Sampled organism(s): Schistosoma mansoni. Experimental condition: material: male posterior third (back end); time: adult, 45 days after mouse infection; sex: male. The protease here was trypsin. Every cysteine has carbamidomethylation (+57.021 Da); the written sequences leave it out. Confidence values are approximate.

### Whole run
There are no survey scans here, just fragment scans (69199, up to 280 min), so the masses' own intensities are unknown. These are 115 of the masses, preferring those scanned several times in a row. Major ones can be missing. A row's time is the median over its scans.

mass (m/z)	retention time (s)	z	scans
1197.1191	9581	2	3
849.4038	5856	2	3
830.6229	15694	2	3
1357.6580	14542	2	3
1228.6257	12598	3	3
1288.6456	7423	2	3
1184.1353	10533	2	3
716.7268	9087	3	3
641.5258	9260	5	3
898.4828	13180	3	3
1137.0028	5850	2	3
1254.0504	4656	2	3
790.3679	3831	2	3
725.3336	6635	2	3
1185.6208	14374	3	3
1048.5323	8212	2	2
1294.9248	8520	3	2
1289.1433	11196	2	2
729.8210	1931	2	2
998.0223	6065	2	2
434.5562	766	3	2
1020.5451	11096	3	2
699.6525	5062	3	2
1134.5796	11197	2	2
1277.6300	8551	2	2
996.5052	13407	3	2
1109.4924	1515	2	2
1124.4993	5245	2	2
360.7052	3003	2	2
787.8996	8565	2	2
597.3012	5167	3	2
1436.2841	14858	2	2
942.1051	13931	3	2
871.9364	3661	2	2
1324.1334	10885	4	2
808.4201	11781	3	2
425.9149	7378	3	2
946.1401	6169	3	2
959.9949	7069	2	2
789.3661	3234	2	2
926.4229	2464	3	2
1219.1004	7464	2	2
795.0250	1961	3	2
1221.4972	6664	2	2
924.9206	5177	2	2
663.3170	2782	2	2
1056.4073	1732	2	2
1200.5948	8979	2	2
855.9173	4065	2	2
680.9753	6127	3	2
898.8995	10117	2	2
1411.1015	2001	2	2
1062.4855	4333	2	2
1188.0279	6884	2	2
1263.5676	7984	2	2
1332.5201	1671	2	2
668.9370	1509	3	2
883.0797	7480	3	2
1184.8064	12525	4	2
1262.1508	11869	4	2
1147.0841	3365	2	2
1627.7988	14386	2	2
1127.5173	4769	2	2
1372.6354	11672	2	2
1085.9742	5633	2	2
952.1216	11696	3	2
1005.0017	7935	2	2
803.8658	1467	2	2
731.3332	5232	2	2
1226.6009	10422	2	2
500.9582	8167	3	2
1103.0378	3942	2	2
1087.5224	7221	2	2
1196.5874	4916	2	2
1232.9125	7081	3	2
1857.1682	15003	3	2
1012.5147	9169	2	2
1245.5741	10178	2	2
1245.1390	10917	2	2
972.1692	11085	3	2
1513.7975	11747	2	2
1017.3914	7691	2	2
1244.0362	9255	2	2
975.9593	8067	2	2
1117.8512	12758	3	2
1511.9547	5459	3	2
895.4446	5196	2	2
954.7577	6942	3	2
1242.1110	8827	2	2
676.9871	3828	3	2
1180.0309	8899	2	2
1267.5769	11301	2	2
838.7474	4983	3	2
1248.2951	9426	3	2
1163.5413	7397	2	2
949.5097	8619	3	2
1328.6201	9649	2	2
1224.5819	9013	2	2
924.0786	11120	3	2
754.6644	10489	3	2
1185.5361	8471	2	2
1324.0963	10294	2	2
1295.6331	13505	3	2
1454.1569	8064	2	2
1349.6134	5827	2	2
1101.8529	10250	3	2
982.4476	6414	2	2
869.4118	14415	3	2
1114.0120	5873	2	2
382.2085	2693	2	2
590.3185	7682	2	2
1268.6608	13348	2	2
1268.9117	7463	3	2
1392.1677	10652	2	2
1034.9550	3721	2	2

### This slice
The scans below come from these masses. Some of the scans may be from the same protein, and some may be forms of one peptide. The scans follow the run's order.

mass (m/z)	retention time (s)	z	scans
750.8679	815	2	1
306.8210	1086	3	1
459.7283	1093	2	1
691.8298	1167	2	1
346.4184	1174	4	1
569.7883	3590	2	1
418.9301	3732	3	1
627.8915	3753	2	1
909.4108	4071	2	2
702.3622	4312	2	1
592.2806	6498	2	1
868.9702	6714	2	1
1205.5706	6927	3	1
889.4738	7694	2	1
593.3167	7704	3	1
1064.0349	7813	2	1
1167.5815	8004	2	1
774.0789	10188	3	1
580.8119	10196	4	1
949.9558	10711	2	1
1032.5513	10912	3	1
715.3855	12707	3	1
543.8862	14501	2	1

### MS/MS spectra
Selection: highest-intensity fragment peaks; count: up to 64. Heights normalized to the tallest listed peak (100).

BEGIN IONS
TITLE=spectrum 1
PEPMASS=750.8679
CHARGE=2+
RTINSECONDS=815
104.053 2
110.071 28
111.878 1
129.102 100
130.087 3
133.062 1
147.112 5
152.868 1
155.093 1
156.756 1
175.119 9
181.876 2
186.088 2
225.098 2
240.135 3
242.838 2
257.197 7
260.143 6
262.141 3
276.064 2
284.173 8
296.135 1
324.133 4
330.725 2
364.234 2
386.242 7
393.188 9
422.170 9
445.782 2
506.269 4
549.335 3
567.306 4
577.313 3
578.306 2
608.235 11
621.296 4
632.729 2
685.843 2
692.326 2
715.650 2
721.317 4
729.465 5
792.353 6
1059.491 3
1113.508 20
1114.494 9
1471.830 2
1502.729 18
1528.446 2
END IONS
Match: MKKPSHAIADCDK - 0.99
From: Putative heat shock protein 70 (Hsp70)-interacting protein (G4VJJ1)
Peak annotations: {"y1": 147.112, "y2": 262.141, "y3": 422.170, "y5": 608.235, "y6": 721.317, "y7": 792.353, "y10": 1113.508, "y11(2+)": 621.296, "b2": 260.143, "y1-H2O": 129.102, "y1-NH3": 130.087, "internal SHA": 296.135, "internal PSHA": 393.188, "internal PSHAI": 506.269, "imm M": 104.053, "imm H": 110.071}

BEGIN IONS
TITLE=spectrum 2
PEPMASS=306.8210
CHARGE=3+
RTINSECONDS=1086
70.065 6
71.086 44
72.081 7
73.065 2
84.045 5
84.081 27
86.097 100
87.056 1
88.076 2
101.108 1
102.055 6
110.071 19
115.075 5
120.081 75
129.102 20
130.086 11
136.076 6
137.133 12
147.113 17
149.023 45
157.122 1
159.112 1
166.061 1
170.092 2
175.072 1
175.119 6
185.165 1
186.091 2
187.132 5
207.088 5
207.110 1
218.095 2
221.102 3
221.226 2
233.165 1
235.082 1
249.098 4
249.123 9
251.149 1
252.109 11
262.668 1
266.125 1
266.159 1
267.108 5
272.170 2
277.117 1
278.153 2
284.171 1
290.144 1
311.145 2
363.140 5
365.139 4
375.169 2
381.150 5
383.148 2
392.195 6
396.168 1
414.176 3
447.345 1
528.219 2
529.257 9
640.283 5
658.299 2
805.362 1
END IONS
Match: IFEHNMK - 0.99
From: Putative heat shock protein 70 (Hsp70)-interacting protein (G4VJJ1)
Peak annotations: {"y1": 147.113, "y2": 278.153, "y3": 392.195, "y4": 529.257, "y5": 658.299, "y6": 805.362, "y1-H2O": 129.102, "y1-NH3": 130.086, "y3-NH3": 375.169, "y5-H2O": 640.283, "a2": 233.165, "internal EH-H2O": 249.098, "internal FE-CO": 249.123, "internal HN": 252.109, "internal EH": 267.108, "internal FE": 277.117, "internal EHN-H2O": 363.140, "internal EHN": 381.150, "internal HNM": 383.148, "internal FEH-H2O": 396.168, "internal FEH": 414.176, "internal FEHN": 528.219, "imm E-H2O": 84.045, "imm K-NH3": 84.081, "imm L/I": 86.097, "imm N": 87.056, "imm K": 101.108, "imm E": 102.055, "imm H": 110.071, "imm F": 120.081}

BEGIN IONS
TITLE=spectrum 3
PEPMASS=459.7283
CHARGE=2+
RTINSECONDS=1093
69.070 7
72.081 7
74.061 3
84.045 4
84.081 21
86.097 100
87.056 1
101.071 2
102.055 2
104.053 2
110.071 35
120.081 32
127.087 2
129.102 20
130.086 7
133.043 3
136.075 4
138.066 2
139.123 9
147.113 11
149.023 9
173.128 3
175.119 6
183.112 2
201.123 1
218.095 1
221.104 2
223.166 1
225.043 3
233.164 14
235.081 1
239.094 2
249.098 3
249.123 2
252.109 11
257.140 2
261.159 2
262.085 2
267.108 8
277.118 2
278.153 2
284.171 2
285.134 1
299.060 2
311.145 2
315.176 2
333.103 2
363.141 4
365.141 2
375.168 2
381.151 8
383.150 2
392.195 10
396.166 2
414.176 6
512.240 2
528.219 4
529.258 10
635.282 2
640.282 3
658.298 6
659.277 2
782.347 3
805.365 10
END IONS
Same neutral mass as scan 2, at another charge and at about the same time. Recurring here: that scan's y1, y2, y3, y4, y5 and y6.
Match: IFEHNMK - 0.99
From: Putative heat shock protein 70 (Hsp70)-interacting protein (G4VJJ1)
Peak annotations: {"y1": 147.113, "y2": 278.153, "y3": 392.195, "y4": 529.258, "y5": 658.298, "y6": 805.365, "b2": 261.159, "y1-H2O": 129.102, "y1-NH3": 130.086, "y3-NH3": 375.168, "y5-H2O": 640.282, "a2": 233.164, "internal EH-H2O": 249.098, "internal FE-CO": 249.123, "internal HN": 252.109, "internal EH": 267.108, "internal FE": 277.118, "internal EHN-H2O": 363.141, "internal EHN": 381.151, "internal HNM": 383.150, "internal FEH-H2O": 396.166, "internal FEH": 414.176, "internal FEHN": 528.219, "imm E-H2O": 84.045, "imm K-NH3": 84.081, "imm L/I": 86.097, "imm N": 87.056, "imm E": 102.055, "imm M": 104.053, "imm H": 110.071, "imm F": 120.081}

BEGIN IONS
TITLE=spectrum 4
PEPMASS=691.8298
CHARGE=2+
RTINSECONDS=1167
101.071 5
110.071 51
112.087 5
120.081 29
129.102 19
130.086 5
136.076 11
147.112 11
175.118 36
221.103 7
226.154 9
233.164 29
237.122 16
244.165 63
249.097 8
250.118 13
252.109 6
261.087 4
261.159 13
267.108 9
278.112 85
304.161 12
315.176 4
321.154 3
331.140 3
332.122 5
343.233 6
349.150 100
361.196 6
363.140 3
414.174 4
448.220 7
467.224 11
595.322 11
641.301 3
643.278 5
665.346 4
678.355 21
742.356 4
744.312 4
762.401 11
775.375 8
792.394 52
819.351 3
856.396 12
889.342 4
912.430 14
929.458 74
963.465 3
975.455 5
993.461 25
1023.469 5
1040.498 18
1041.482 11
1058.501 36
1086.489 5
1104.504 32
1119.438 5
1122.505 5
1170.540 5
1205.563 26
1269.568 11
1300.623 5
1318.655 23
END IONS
Against scan 3, this peptide measures about 464.20 Da heavier. The peaks in common include that scan's b2. Moved by the same mass: that scan's y2 to 742.356 (y5 here), y3 to 856.396 (y6 here), y4 to 993.461 (y7 here), y5 to 1122.505 (y8 here), y6 to 1269.568 (y9 here).
Match: IFEHNM[+15.9949]KYER - 0.99
From: Putative heat shock protein 70 (Hsp70)-interacting protein (G4VJJ1)
Peak annotations: {"y1": 175.118, "y2": 304.161, "y3": 467.224, "y4": 595.322, "y5": 742.356, "y6": 856.396, "y7": 993.461, "y8": 1122.505, "y9": 1269.568, "b2": 261.159, "b5": 641.301, "b5(2+)": 321.154, "y5-CH4SO": 678.355, "y6-CH4SO": 792.394, "y7-CH4SO": 929.458, "y7-H2O": 975.455, "y8-CH4SO": 1058.501, "y9-CH4SO": 1205.563, "a2": 233.164, "internal FEH": 414.174, "imm H": 110.071, "imm R-NH3": 112.087, "imm F": 120.081, "imm Y": 136.076}

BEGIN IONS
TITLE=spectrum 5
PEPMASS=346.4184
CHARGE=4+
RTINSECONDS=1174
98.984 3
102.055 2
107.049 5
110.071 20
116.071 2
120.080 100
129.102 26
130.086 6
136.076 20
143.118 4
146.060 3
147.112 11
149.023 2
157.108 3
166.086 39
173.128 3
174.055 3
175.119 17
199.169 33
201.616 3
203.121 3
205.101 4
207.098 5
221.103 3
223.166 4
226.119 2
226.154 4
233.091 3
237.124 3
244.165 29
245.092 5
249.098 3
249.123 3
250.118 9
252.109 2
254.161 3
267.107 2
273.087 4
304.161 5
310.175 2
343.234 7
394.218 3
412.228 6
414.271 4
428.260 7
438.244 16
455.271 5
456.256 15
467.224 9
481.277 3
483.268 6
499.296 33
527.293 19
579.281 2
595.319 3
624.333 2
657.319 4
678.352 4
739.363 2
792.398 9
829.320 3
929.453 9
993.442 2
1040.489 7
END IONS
The same neutral mass as scan 4, in a different charge state and at about the same time. Recurring here: that scan's y1, y2, y3 and y4.
Match: IFEHNM[+15.9949]KYER - 0.99
From: Putative heat shock protein 70 (Hsp70)-interacting protein (G4VJJ1)
Peak annotations: {"y1": 175.119, "y2": 304.161, "y3": 467.224, "y4": 595.319, "y1-H2O": 157.108, "y5-CH4SO": 678.352, "y6-CH4SO": 792.398, "y7-CH4SO": 929.453, "imm E": 102.055, "imm H": 110.071, "imm F": 120.080, "imm Y": 136.076}

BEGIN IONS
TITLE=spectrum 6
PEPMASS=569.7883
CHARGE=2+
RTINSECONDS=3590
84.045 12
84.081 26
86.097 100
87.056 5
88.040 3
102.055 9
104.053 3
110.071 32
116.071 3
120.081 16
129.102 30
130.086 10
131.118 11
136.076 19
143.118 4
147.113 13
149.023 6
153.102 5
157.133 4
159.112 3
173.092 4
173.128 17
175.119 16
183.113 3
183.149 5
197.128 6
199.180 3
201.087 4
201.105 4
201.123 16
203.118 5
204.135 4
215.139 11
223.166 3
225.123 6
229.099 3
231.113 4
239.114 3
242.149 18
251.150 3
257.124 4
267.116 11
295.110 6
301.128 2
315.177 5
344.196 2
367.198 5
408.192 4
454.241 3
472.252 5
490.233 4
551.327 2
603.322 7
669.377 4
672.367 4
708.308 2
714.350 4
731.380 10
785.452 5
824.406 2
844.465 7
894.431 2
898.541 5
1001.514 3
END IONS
Match: M[+15.9949]FLQLNNSR - 0.99
From: OCIA domain-containing protein (G4VJT4)
Peak annotations: {"y1": 175.119, "y4": 490.233, "y5": 603.322, "y6": 731.380, "y7": 844.465, "b2": 295.110, "b3": 408.192, "y6-NH3": 714.350, "b2-CH4SO": 231.113, "b3-CH4SO": 344.196, "b4-CH4SO": 472.252, "a2": 267.116, "imm Q-NH3": 84.045, "imm L/I": 86.097, "imm N": 87.056, "imm M": 104.053, "imm F": 120.081}

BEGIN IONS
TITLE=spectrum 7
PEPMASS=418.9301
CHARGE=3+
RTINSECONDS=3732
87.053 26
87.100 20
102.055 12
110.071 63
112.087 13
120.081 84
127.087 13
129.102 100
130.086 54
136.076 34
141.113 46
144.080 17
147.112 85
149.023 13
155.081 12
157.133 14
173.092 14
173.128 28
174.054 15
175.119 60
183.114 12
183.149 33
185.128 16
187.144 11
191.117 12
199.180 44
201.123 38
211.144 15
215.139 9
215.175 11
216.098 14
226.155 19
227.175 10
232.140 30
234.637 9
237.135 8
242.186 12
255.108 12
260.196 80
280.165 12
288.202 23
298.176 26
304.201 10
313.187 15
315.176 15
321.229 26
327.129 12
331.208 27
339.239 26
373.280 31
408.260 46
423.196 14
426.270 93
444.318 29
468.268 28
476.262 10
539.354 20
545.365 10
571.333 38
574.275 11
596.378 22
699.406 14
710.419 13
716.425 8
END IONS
Match: KPISLGNTAILK - 0.99
From: ATP synthase subunit d, mitochondrial (G4LYX7)
Peak annotations: {"y1": 147.112, "y2": 260.196, "y3": 373.280, "y3(2+)": 187.144, "y4": 444.318, "y5": 545.365, "y7": 716.425, "b2": 226.155, "b3": 339.239, "b4": 426.270, "b5": 539.354, "b6": 596.378, "b7": 710.419, "y1-H2O": 129.102, "y1-NH3": 130.086, "y2-H2O": 242.186, "y7-NH3": 699.406, "b3-H2O": 321.229, "b4-H2O": 408.260, "internal PIS-H2O": 280.165, "internal PIS": 298.176}

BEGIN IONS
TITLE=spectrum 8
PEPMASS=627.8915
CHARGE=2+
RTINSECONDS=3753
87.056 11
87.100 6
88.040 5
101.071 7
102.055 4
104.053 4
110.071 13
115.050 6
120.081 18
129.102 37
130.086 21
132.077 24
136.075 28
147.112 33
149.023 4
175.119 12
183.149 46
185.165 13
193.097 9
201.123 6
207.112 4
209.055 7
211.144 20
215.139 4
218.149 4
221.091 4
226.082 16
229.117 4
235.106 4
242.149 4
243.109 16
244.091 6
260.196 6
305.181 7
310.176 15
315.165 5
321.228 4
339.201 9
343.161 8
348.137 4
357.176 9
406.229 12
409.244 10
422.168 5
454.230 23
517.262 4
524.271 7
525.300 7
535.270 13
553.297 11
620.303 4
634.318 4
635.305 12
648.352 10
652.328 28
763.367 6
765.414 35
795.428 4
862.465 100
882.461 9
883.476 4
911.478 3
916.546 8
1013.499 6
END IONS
Match: KPISLGNTAILK - 0.90
From: ATP synthase subunit d, mitochondrial (G4LYX7)
Peak annotations: {"y1": 147.112, "y2": 260.196, "y9": 916.546, "y1-H2O": 129.102, "y1-NH3": 130.086, "b3-H2O": 321.228, "b4-NH3": 409.244, "imm N": 87.056}
Likely also present: NQMSFIETSAK (2+), giving y2 218.149, b2 243.109, y3 305.181, y4 406.229, y5 535.270, y6 648.352, y7 795.428, y8 882.461, y9 1013.499

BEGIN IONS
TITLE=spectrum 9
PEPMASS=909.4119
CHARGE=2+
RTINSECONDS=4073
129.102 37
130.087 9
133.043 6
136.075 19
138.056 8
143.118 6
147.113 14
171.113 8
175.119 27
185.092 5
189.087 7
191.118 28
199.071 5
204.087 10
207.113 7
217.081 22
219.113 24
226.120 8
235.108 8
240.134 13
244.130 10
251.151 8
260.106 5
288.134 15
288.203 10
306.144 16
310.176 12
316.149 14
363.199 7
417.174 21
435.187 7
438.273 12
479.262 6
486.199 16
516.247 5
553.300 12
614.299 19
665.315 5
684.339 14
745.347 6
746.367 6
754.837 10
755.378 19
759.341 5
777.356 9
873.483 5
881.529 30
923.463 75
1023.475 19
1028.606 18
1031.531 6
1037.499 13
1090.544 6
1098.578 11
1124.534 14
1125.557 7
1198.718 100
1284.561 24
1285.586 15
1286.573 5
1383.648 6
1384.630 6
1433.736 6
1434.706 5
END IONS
Match: AFSEVCSNPAAMDKYK - 0.99
From: Putative heat shock protein 70 (Hsp70)-interacting protein (G4VJJ1)
Peak annotations: {"y1": 147.113, "y2": 310.176, "y3": 438.273, "y4": 553.300, "y5": 684.339, "y6": 755.378, "y8": 923.463, "y9": 1037.499, "y10": 1124.534, "y11": 1284.561, "y12": 1383.648, "b2": 219.113, "b3": 306.144, "b4": 435.187, "b14(2+)": 754.837, "y1-H2O": 129.102, "y1-NH3": 130.087, "b3-H2O": 288.134, "b4-H2O": 417.174, "b5-H2O": 516.247, "a2": 191.118, "internal SE-CO": 189.087, "internal SE-H2O": 199.071, "internal FS-CO": 207.113, "internal SE": 217.081, "internal FS": 235.108, "internal PAA": 240.134, "internal DK": 244.130, "internal VC": 260.106, "internal SEV": 316.149, "internal PAAMD": 486.199, "internal PAAMDK": 614.299, "imm C(cam)": 133.043, "imm Y": 136.075}

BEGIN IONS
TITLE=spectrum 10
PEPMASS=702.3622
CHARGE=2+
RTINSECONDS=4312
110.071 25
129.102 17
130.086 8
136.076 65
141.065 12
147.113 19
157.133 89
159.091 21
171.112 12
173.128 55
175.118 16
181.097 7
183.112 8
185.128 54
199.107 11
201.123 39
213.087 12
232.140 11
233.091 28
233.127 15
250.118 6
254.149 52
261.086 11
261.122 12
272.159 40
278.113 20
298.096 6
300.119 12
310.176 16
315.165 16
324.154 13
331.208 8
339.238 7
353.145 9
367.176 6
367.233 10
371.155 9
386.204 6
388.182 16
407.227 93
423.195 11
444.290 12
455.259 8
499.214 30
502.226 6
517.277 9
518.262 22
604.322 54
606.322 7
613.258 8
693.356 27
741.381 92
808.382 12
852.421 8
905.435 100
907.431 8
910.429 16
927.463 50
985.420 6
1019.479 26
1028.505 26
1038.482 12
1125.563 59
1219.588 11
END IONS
Match: AISLNPDSAQPYK - 0.99
From: Putative heat shock protein 70 (Hsp70)-interacting protein (G4VJJ1)
Peak annotations: {"y1": 147.113, "y2": 310.176, "y3": 407.227, "y5": 606.322, "y6": 693.356, "y7": 808.382, "y8": 905.435, "y9": 1019.479, "y11": 1219.588, "b2": 185.128, "b3": 272.159, "y1-H2O": 129.102, "y1-NH3": 130.086, "y4-H2O": 517.277, "y4-NH3": 518.262, "b3-H2O": 254.149, "b4-H2O": 367.233, "a2": 157.133, "internal IS-CO": 173.128, "internal IS-H2O": 183.112, "internal IS": 201.123, "internal PD": 213.087, "internal PY-CO": 233.127, "internal PY": 261.122, "internal PDS": 300.119, "internal SLN": 315.165, "internal PDSA": 371.155, "internal PDSAQ": 499.214, "imm Y": 136.076}
Likely also present: YNPTWHCIVGR (2+), giving y1 175.118, y2 232.140, b2 278.113, y3 331.208, y4 444.290, y5 604.322, y6 741.381, y7 927.463, y8 1028.505, y9 1125.563

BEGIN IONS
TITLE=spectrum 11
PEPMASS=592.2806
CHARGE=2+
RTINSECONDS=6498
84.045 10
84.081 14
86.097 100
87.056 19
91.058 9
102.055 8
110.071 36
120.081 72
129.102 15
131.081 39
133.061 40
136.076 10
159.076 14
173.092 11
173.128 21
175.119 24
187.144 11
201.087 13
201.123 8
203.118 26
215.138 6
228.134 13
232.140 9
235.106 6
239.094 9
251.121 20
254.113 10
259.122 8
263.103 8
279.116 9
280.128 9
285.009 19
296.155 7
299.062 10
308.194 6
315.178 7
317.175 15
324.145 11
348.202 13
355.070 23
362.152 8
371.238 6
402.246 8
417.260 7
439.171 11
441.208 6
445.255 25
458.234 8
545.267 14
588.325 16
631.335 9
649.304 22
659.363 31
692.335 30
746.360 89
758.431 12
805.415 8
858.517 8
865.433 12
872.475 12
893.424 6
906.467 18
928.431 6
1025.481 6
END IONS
Match: SAPPIHWDFN - 0.90
From: ATP synthase subunit d, mitochondrial (G4LYX7)
Peak annotations: {"y1": 133.061, "y2": 280.128, "y7": 928.431, "y8": 1025.481, "b2": 159.076, "y2-NH3": 263.103, "a2": 131.081, "a3": 228.134, "internal PPI": 308.194, "internal PIH": 348.202, "internal HWD": 439.171, "internal PPIH": 445.255, "internal PPIHW": 631.335, "internal PIHWD": 649.304, "internal PPIHWD": 746.360, "imm L/I": 86.097, "imm N": 87.056, "imm H": 110.071, "imm F": 120.081}

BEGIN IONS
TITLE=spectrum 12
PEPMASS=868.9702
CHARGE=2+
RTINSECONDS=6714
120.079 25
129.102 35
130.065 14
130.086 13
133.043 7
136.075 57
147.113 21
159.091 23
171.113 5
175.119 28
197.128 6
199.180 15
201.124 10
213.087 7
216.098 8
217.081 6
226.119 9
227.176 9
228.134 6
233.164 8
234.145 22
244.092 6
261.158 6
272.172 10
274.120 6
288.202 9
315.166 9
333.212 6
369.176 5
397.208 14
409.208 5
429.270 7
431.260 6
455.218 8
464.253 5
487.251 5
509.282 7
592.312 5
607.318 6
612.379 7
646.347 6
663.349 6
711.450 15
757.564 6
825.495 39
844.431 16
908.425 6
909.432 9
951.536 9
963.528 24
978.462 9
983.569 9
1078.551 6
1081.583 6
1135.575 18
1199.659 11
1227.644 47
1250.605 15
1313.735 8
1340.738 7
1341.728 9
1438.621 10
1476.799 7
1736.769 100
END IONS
Match: RVVVSAVNWSELYSK - 0.99
From: ATP synthase subunit d, mitochondrial (G4LYX7)
Peak annotations: {"y1": 147.113, "y2": 234.145, "y3": 397.208, "b6": 612.379, "b7": 711.450, "b8": 825.495, "b11": 1227.644, "b12": 1340.738, "y1-H2O": 129.102, "y1-NH3": 130.086, "b10-NH3": 1081.583, "a11": 1199.659, "imm Y": 136.075, "imm W": 159.091}
Likely also present: ILGCSDLDEAAQMSVK (2+), giving b2 227.176, y3 333.212, y4 464.253, y5 592.312, y6 663.349

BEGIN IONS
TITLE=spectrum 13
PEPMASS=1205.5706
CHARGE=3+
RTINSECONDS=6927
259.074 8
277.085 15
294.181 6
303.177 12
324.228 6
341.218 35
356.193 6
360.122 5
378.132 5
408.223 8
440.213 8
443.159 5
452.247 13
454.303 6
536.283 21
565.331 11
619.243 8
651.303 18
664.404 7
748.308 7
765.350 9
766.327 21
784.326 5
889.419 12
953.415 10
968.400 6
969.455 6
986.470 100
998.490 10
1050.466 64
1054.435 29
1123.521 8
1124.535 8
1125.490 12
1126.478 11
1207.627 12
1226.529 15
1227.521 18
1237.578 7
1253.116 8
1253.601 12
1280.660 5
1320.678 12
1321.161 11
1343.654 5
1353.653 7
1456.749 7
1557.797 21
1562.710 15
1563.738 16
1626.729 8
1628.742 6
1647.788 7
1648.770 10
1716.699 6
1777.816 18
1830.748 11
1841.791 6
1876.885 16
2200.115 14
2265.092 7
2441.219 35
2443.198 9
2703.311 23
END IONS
Match: M[+15.9949]ETTGTFQPTPGSPIIVNTPVENHPPM[+15.9949]NYEQR - 0.90
From: OCIA domain-containing protein (G4VJT4)
Peak annotations: {"y2": 303.177, "y7": 953.415, "y8": 1050.466, "y12(2+)": 765.350, "y13": 1626.729, "y22(2+)": 1253.116, "y24": 2703.311, "b2": 277.085, "b3": 378.132, "b7": 784.326, "y7-CH4SO": 889.419, "y8-CH4SO": 986.470, "y9-CH4SO": 1123.521, "y15-CH4SO": 1777.816, "y16-CH4SO": 1876.885, "y19-CH4SO": 2200.115, "y22-CH4SO": 2441.219, "y24-NH3(2+)": 1343.654, "b2-H2O": 259.074, "b3-H2O": 360.122, "b6-H2O": 619.243, "internal PII": 324.228, "internal PVEN": 440.213, "internal PGSPI": 452.247, "internal PGSPII": 565.331}

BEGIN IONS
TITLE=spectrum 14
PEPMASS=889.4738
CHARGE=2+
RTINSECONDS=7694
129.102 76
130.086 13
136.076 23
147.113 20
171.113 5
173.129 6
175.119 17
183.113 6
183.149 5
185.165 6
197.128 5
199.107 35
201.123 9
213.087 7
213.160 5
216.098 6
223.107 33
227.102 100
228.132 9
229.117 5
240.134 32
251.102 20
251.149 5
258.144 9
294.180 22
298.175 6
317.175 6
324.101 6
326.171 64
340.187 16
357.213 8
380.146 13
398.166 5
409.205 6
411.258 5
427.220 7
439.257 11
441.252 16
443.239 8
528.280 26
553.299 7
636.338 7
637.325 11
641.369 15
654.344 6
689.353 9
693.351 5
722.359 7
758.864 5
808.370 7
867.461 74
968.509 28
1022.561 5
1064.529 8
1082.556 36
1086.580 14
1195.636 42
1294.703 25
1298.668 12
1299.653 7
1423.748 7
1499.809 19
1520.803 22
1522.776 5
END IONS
Match: EKPEVLNTPELSFFK - 0.99
From: Putative heat shock protein 70 (Hsp70)-interacting protein (G4VJJ1)
Peak annotations: {"y1": 147.113, "y2": 294.180, "y3": 441.252, "y4": 528.280, "y5": 641.369, "y7": 867.461, "y8": 968.509, "y9": 1082.556, "y10": 1195.636, "y11": 1294.703, "y12": 1423.748, "y13": 1520.803, "b2": 258.144, "y1-H2O": 129.102, "y1-NH3": 130.086, "y9-H2O": 1064.529, "b2-H2O": 240.134, "internal PEV": 326.171, "internal PEL": 340.187, "internal PELS": 427.220, "internal PEVL": 439.257, "internal PEVLN": 553.299, "internal PEVLNT": 654.344}

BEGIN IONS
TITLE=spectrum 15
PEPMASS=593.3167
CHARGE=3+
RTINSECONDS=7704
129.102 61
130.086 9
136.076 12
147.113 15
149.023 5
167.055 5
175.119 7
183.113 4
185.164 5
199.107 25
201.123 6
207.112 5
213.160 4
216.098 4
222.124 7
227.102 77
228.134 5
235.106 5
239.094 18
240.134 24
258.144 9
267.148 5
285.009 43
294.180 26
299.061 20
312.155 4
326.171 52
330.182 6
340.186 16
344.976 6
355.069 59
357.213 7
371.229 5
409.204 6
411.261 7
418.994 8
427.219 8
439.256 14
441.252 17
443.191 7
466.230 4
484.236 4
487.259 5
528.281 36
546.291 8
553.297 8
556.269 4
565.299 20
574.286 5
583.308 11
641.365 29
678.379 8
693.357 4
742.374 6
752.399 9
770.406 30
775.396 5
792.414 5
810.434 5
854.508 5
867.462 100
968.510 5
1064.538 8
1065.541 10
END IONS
The same neutral mass as scan 14, in a different charge state and at about the same time. Recurring here: scan 14's b2, y1, y2, y3, y4, y5, y7 and y8.
Match: EKPEVLNTPELSFFK - 0.99
From: Putative heat shock protein 70 (Hsp70)-interacting protein (G4VJJ1)
Peak annotations: {"y1": 147.113, "y2": 294.180, "y3": 441.252, "y4": 528.281, "y5": 641.365, "y6": 770.406, "y7": 867.462, "y8": 968.510, "b2": 258.144, "b4": 484.236, "b5": 583.308, "b7": 810.434, "y1-H2O": 129.102, "y1-NH3": 130.086, "y6-H2O": 752.399, "y9-H2O": 1064.538, "b2-H2O": 240.134, "b4-H2O": 466.230, "b5-H2O": 565.299, "b6-H2O": 678.379, "b6-NH3(2+)": 340.186, "internal LS-H2O": 183.113, "internal VL-CO": 185.164, "internal TP": 199.107, "internal LS": 201.123, "internal SF-CO": 207.112, "internal VL": 213.160, "internal NT": 216.098, "internal PE": 227.102, "internal LN": 228.134, "internal SF": 235.106, "internal PEV": 326.171, "internal PELS": 427.219, "internal PEVL": 439.256, "internal PEVLN": 553.297, "internal PELSF": 574.286, "y9-H2O M+1": 1065.541}

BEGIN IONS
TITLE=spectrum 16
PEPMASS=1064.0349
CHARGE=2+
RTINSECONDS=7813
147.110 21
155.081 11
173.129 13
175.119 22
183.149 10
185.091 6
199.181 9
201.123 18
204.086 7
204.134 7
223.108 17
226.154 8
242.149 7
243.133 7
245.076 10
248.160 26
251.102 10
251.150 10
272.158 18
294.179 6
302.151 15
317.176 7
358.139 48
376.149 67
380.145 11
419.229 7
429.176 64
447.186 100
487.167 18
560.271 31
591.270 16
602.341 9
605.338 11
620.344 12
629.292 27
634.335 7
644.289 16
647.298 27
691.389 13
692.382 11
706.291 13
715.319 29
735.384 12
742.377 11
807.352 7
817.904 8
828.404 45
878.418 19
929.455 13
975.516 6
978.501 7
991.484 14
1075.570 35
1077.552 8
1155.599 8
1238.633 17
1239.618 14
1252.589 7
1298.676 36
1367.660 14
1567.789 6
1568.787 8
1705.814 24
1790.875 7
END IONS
Match: [-17.0265]-QYTALSIEYPKDTSDAITK - 0.90
From: ATP synthase subunit d, mitochondrial (G4LYX7)
Peak annotations: {"y1": 147.110, "y2": 248.160, "y6": 634.335, "y7": 735.384, "y9": 978.501, "y10": 1075.570, "y11": 1238.633, "y12": 1367.660, "y14": 1567.789, "b3": 376.149, "b4": 447.186, "b5": 560.271, "b6": 647.298, "b3-H2O": 358.139, "b4-H2O": 429.176, "b6-H2O": 629.292, "b7-H2O": 742.377, "internal LS-CO": 173.129, "internal LS": 201.123, "internal PK": 226.154, "internal IE": 243.133, "internal ALS": 272.158, "internal PKDTSD": 644.289, "y14 M+1": 1568.787}

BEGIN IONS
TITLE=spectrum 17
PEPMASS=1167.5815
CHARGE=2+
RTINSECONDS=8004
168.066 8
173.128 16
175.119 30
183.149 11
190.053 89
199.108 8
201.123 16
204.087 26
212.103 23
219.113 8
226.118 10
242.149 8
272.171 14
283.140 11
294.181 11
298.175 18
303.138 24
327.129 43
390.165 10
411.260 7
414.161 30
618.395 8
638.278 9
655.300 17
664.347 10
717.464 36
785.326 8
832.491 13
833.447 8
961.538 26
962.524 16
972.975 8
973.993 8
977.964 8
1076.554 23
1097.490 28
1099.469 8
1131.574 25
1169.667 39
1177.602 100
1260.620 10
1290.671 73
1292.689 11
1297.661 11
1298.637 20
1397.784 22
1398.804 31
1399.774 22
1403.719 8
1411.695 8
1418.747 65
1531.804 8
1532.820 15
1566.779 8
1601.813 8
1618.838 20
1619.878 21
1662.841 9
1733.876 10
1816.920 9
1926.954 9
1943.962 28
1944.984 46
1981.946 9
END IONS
Match: [+42.0106]-M[+15.9949]LSPNDSLQLTDEDVTTLRK - 0.99
From: OCIA domain-containing protein (G4VJT4)
Peak annotations: {"y5": 618.395, "y6": 717.464, "y7": 832.491, "y8": 961.538, "y9": 1076.554, "y10": 1177.602, "y11": 1290.671, "y12": 1418.747, "y13": 1531.804, "y14": 1618.838, "y15": 1733.876, "y17": 1944.984, "b1": 190.053, "b2": 303.138, "b3": 390.165, "y14-NH3": 1601.813, "y17-H2O": 1926.954, "b7-H2O": 785.326, "internal LS-CO": 173.128, "internal LS": 201.123, "internal PN": 212.103, "internal LQ": 242.149, "internal LSP": 298.175, "internal PND": 327.129, "internal SPND": 414.161, "internal PNDSLQ": 655.300}

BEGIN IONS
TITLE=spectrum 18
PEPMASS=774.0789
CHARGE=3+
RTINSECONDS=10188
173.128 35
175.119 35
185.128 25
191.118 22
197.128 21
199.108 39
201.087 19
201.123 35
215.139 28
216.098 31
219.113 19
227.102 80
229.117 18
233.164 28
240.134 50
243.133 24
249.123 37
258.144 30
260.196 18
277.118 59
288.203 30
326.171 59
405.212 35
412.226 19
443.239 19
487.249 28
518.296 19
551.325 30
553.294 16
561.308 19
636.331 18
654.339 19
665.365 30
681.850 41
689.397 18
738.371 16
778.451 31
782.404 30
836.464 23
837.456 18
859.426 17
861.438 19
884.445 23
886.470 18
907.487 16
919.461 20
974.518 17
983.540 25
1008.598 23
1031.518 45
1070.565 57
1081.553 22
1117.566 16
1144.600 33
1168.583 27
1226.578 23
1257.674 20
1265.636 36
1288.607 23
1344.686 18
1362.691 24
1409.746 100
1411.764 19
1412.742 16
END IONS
Compared with scan 14, the neutral mass is about 542.28 Da heavier. Recurring here: that scan's b2. Moved by the same mass: that scan's y1 to 689.397 (y5 here), y2 to 836.464 (y6 here), y3 to 983.540 (y7 here), y4 to 1070.565 (y8 here), y7 to 1409.746 (y11 here).
Match: EKPEVLNTPELSFFKDWLK - 0.90
From: Putative heat shock protein 70 (Hsp70)-interacting protein (G4VJJ1)
Peak annotations: {"y2": 260.196, "y4": 561.308, "y5": 689.397, "y6": 836.464, "y7": 983.540, "y8": 1070.565, "y11": 1409.746, "b2": 258.144, "y16-H2O(2+)": 974.518, "b2-H2O": 240.134}

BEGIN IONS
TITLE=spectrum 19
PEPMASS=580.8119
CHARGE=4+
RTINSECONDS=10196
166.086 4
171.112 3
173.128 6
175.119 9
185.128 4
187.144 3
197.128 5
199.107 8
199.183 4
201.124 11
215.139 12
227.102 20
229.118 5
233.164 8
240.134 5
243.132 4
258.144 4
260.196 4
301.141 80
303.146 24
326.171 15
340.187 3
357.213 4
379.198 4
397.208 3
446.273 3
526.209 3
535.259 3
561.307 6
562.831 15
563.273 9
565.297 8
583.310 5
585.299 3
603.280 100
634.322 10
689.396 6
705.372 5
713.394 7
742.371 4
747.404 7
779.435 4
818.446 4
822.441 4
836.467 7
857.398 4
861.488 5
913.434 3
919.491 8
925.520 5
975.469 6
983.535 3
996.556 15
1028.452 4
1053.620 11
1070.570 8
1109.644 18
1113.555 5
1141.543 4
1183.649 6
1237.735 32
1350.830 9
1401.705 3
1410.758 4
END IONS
Same neutral mass as scan 18, in a different charge state and at about the same time. Shared peaks include that scan's b2, y2, y4, y5, y6, y7 and y8.
Match: EKPEVLNTPELSFFKDWLK - 0.90
From: Putative heat shock protein 70 (Hsp70)-interacting protein (G4VJJ1)
Peak annotations: {"y2": 260.196, "y3": 446.273, "y4": 561.307, "y5": 689.396, "y6": 836.467, "y7": 983.535, "y8": 1070.570, "y9": 1183.649, "y11(2+)": 705.372, "b2": 258.144, "b5": 583.310, "y6-H2O": 818.446, "b2-H2O": 240.134, "b5-H2O": 565.297, "b6-NH3(2+)": 340.187, "b7-NH3(2+)": 397.208}

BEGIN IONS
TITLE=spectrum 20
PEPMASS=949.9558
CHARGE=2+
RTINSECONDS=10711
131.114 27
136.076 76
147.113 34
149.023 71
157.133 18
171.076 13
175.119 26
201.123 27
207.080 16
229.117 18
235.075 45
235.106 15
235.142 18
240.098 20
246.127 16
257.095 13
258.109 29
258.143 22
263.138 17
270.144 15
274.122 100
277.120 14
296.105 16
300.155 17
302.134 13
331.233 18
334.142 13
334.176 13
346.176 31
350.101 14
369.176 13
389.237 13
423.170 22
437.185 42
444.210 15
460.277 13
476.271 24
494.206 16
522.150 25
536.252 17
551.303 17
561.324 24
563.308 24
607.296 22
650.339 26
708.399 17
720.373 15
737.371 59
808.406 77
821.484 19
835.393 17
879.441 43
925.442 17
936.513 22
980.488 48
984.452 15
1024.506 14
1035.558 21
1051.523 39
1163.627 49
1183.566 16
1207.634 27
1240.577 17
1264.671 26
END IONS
Match: M[+15.9949]SDGDLTGAVDLFTEAIK - 0.99
From: Putative heat shock protein 70 (Hsp70)-interacting protein (G4VJJ1)
Peak annotations: {"y1": 147.113, "y3": 331.233, "y4": 460.277, "y5": 561.324, "y6": 708.399, "y7": 821.484, "y8": 936.513, "y11": 1163.627, "y12": 1264.671, "b2": 235.075, "b3": 350.101, "b5": 522.150, "b2-CH4SO": 171.076, "a2": 207.080, "internal TEA": 302.134}

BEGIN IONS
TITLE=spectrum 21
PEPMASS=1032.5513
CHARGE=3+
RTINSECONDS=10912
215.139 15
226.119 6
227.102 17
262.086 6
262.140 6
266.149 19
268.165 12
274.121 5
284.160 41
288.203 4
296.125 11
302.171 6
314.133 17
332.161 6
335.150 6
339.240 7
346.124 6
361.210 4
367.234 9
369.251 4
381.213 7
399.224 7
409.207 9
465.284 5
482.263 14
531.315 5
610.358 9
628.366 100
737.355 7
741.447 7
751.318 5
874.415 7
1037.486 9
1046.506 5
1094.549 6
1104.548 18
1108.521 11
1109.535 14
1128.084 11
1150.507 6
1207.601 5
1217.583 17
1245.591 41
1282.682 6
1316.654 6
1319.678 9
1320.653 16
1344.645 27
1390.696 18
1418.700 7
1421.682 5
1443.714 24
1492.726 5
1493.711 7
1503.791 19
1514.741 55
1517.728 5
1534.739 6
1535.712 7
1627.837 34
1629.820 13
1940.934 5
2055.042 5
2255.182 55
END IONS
Match: ITSLPESLPPINWEHYAHVVAIPGLVDK - 0.90
From: ATP synthase subunit d, mitochondrial (G4LYX7)
Peak annotations: {"y2": 262.140, "y3": 361.210, "y5": 531.315, "y6": 628.366, "y7": 741.447, "y20": 2255.182, "y20(2+)": 1128.084, "b2": 215.139, "b3": 302.171, "y6-H2O": 610.358, "b3-H2O": 284.160, "internal IPG": 268.165, "internal PES-H2O": 296.125, "internal PES": 314.133, "internal PGLV": 367.234, "internal TSLP": 399.224, "internal PGLVD": 482.263}

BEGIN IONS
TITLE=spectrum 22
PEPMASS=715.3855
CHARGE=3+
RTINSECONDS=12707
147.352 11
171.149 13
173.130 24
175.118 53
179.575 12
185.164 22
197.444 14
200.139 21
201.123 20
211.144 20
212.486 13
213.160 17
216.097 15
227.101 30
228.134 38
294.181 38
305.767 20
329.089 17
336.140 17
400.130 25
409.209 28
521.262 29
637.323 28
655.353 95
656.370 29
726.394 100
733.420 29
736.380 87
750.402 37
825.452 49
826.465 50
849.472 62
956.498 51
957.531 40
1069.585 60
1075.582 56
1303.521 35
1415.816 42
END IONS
Match: LPPVDEVVPEIMVAYFGLR - 0.99
From: ATP synthase subunit d, mitochondrial (G4LYX7)
Peak annotations: {"y1": 175.118, "y5": 655.353, "y6": 726.394, "y7": 825.452, "y8": 956.498, "y9": 1069.585, "b2": 211.144, "b7": 750.402, "b8": 849.472, "internal PE": 227.101, "internal PPV": 294.181, "internal PPVD": 409.209}

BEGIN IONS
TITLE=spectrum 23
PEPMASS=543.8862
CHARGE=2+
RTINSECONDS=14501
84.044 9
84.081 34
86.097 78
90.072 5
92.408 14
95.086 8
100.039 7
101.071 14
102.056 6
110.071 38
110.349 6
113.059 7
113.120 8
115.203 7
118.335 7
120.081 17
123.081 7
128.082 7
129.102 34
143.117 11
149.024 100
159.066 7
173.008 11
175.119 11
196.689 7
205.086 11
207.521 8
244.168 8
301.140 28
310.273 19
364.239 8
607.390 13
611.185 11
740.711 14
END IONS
Match: unknown

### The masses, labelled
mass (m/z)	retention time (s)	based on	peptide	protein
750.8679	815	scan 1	MKKPSHAIADCDK	Putative heat shock protein 70 (Hsp70)-interacting protein (G4VJJ1)
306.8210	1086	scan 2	IFEHNMK	Putative heat shock protein 70 (Hsp70)-interacting protein (G4VJJ1)
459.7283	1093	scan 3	IFEHNMK	Putative heat shock protein 70 (Hsp70)-interacting protein (G4VJJ1)
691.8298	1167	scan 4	IFEHNM[+15.9949]KYER	Putative heat shock protein 70 (Hsp70)-interacting protein (G4VJJ1)
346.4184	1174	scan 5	IFEHNM[+15.9949]KYER	Putative heat shock protein 70 (Hsp70)-interacting protein (G4VJJ1)
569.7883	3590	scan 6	M[+15.9949]FLQLNNSR	OCIA domain-containing protein (G4VJT4)
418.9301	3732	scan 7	KPISLGNTAILK	ATP synthase subunit d, mitochondrial (G4LYX7)
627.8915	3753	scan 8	KPISLGNTAILK	ATP synthase subunit d, mitochondrial (G4LYX7)
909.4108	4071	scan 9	AFSEVCSNPAAMDKYK	Putative heat shock protein 70 (Hsp70)-interacting protein (G4VJJ1)
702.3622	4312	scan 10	AISLNPDSAQPYK	Putative heat shock protein 70 (Hsp70)-interacting protein (G4VJJ1)
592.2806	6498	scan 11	SAPPIHWDFN	ATP synthase subunit d, mitochondrial (G4LYX7)
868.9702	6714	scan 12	RVVVSAVNWSELYSK	ATP synthase subunit d, mitochondrial (G4LYX7)
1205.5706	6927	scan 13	M[+15.9949]ETTGTFQPTPGSPIIVNTPVENHPPM[+15.9949]NYEQR	OCIA domain-containing protein (G4VJT4)
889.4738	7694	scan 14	EKPEVLNTPELSFFK	Putative heat shock protein 70 (Hsp70)-interacting protein (G4VJJ1)
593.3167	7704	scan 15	EKPEVLNTPELSFFK	Putative heat shock protein 70 (Hsp70)-interacting protein (G4VJJ1)
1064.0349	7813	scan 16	[-17.0265]-QYTALSIEYPKDTSDAITK	ATP synthase subunit d, mitochondrial (G4LYX7)
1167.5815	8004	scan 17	[+42.0106]-M[+15.9949]LSPNDSLQLTDEDVTTLRK	OCIA domain-containing protein (G4VJT4)
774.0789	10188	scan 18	EKPEVLNTPELSFFKDWLK	Putative heat shock protein 70 (Hsp70)-interacting protein (G4VJJ1)
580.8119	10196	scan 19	EKPEVLNTPELSFFKDWLK	Putative heat shock protein 70 (Hsp70)-interacting protein (G4VJJ1)
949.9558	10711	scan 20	M[+15.9949]SDGDLTGAVDLFTEAIK	Putative heat shock protein 70 (Hsp70)-interacting protein (G4VJJ1)
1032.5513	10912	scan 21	ITSLPESLPPINWEHYAHVVAIPGLVDK	ATP synthase subunit d, mitochondrial (G4LYX7)
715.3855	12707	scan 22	LPPVDEVVPEIMVAYFGLR	ATP synthase subunit d, mitochondrial (G4LYX7)
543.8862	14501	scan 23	not assigned	-

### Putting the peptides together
- Scans 1, 2, 3, 4, 5, 9, 10, 14, 15, 18, 19 and 20: 8 peptides of Putative heat shock protein 70 (Hsp70)-interacting protein (G4VJJ1). These scans cover residues 18-36, 112-129, 148-173, 218-227 and 296-311 of its 356 residues.
- Scans 6, 13 and 17: 3 peptides of OCIA domain-containing protein (G4VJT4). These scans cover residues 1-20, 83-91 and 99-130 of its 192 residues.
- Scans 7, 8, 11, 12, 16, 21 and 22: 6 peptides of ATP synthase subunit d, mitochondrial (G4LYX7). These scans cover residues 5-19, 42-69, 73-91, 127-145, 154-165 and 167-176 of its 176 residues.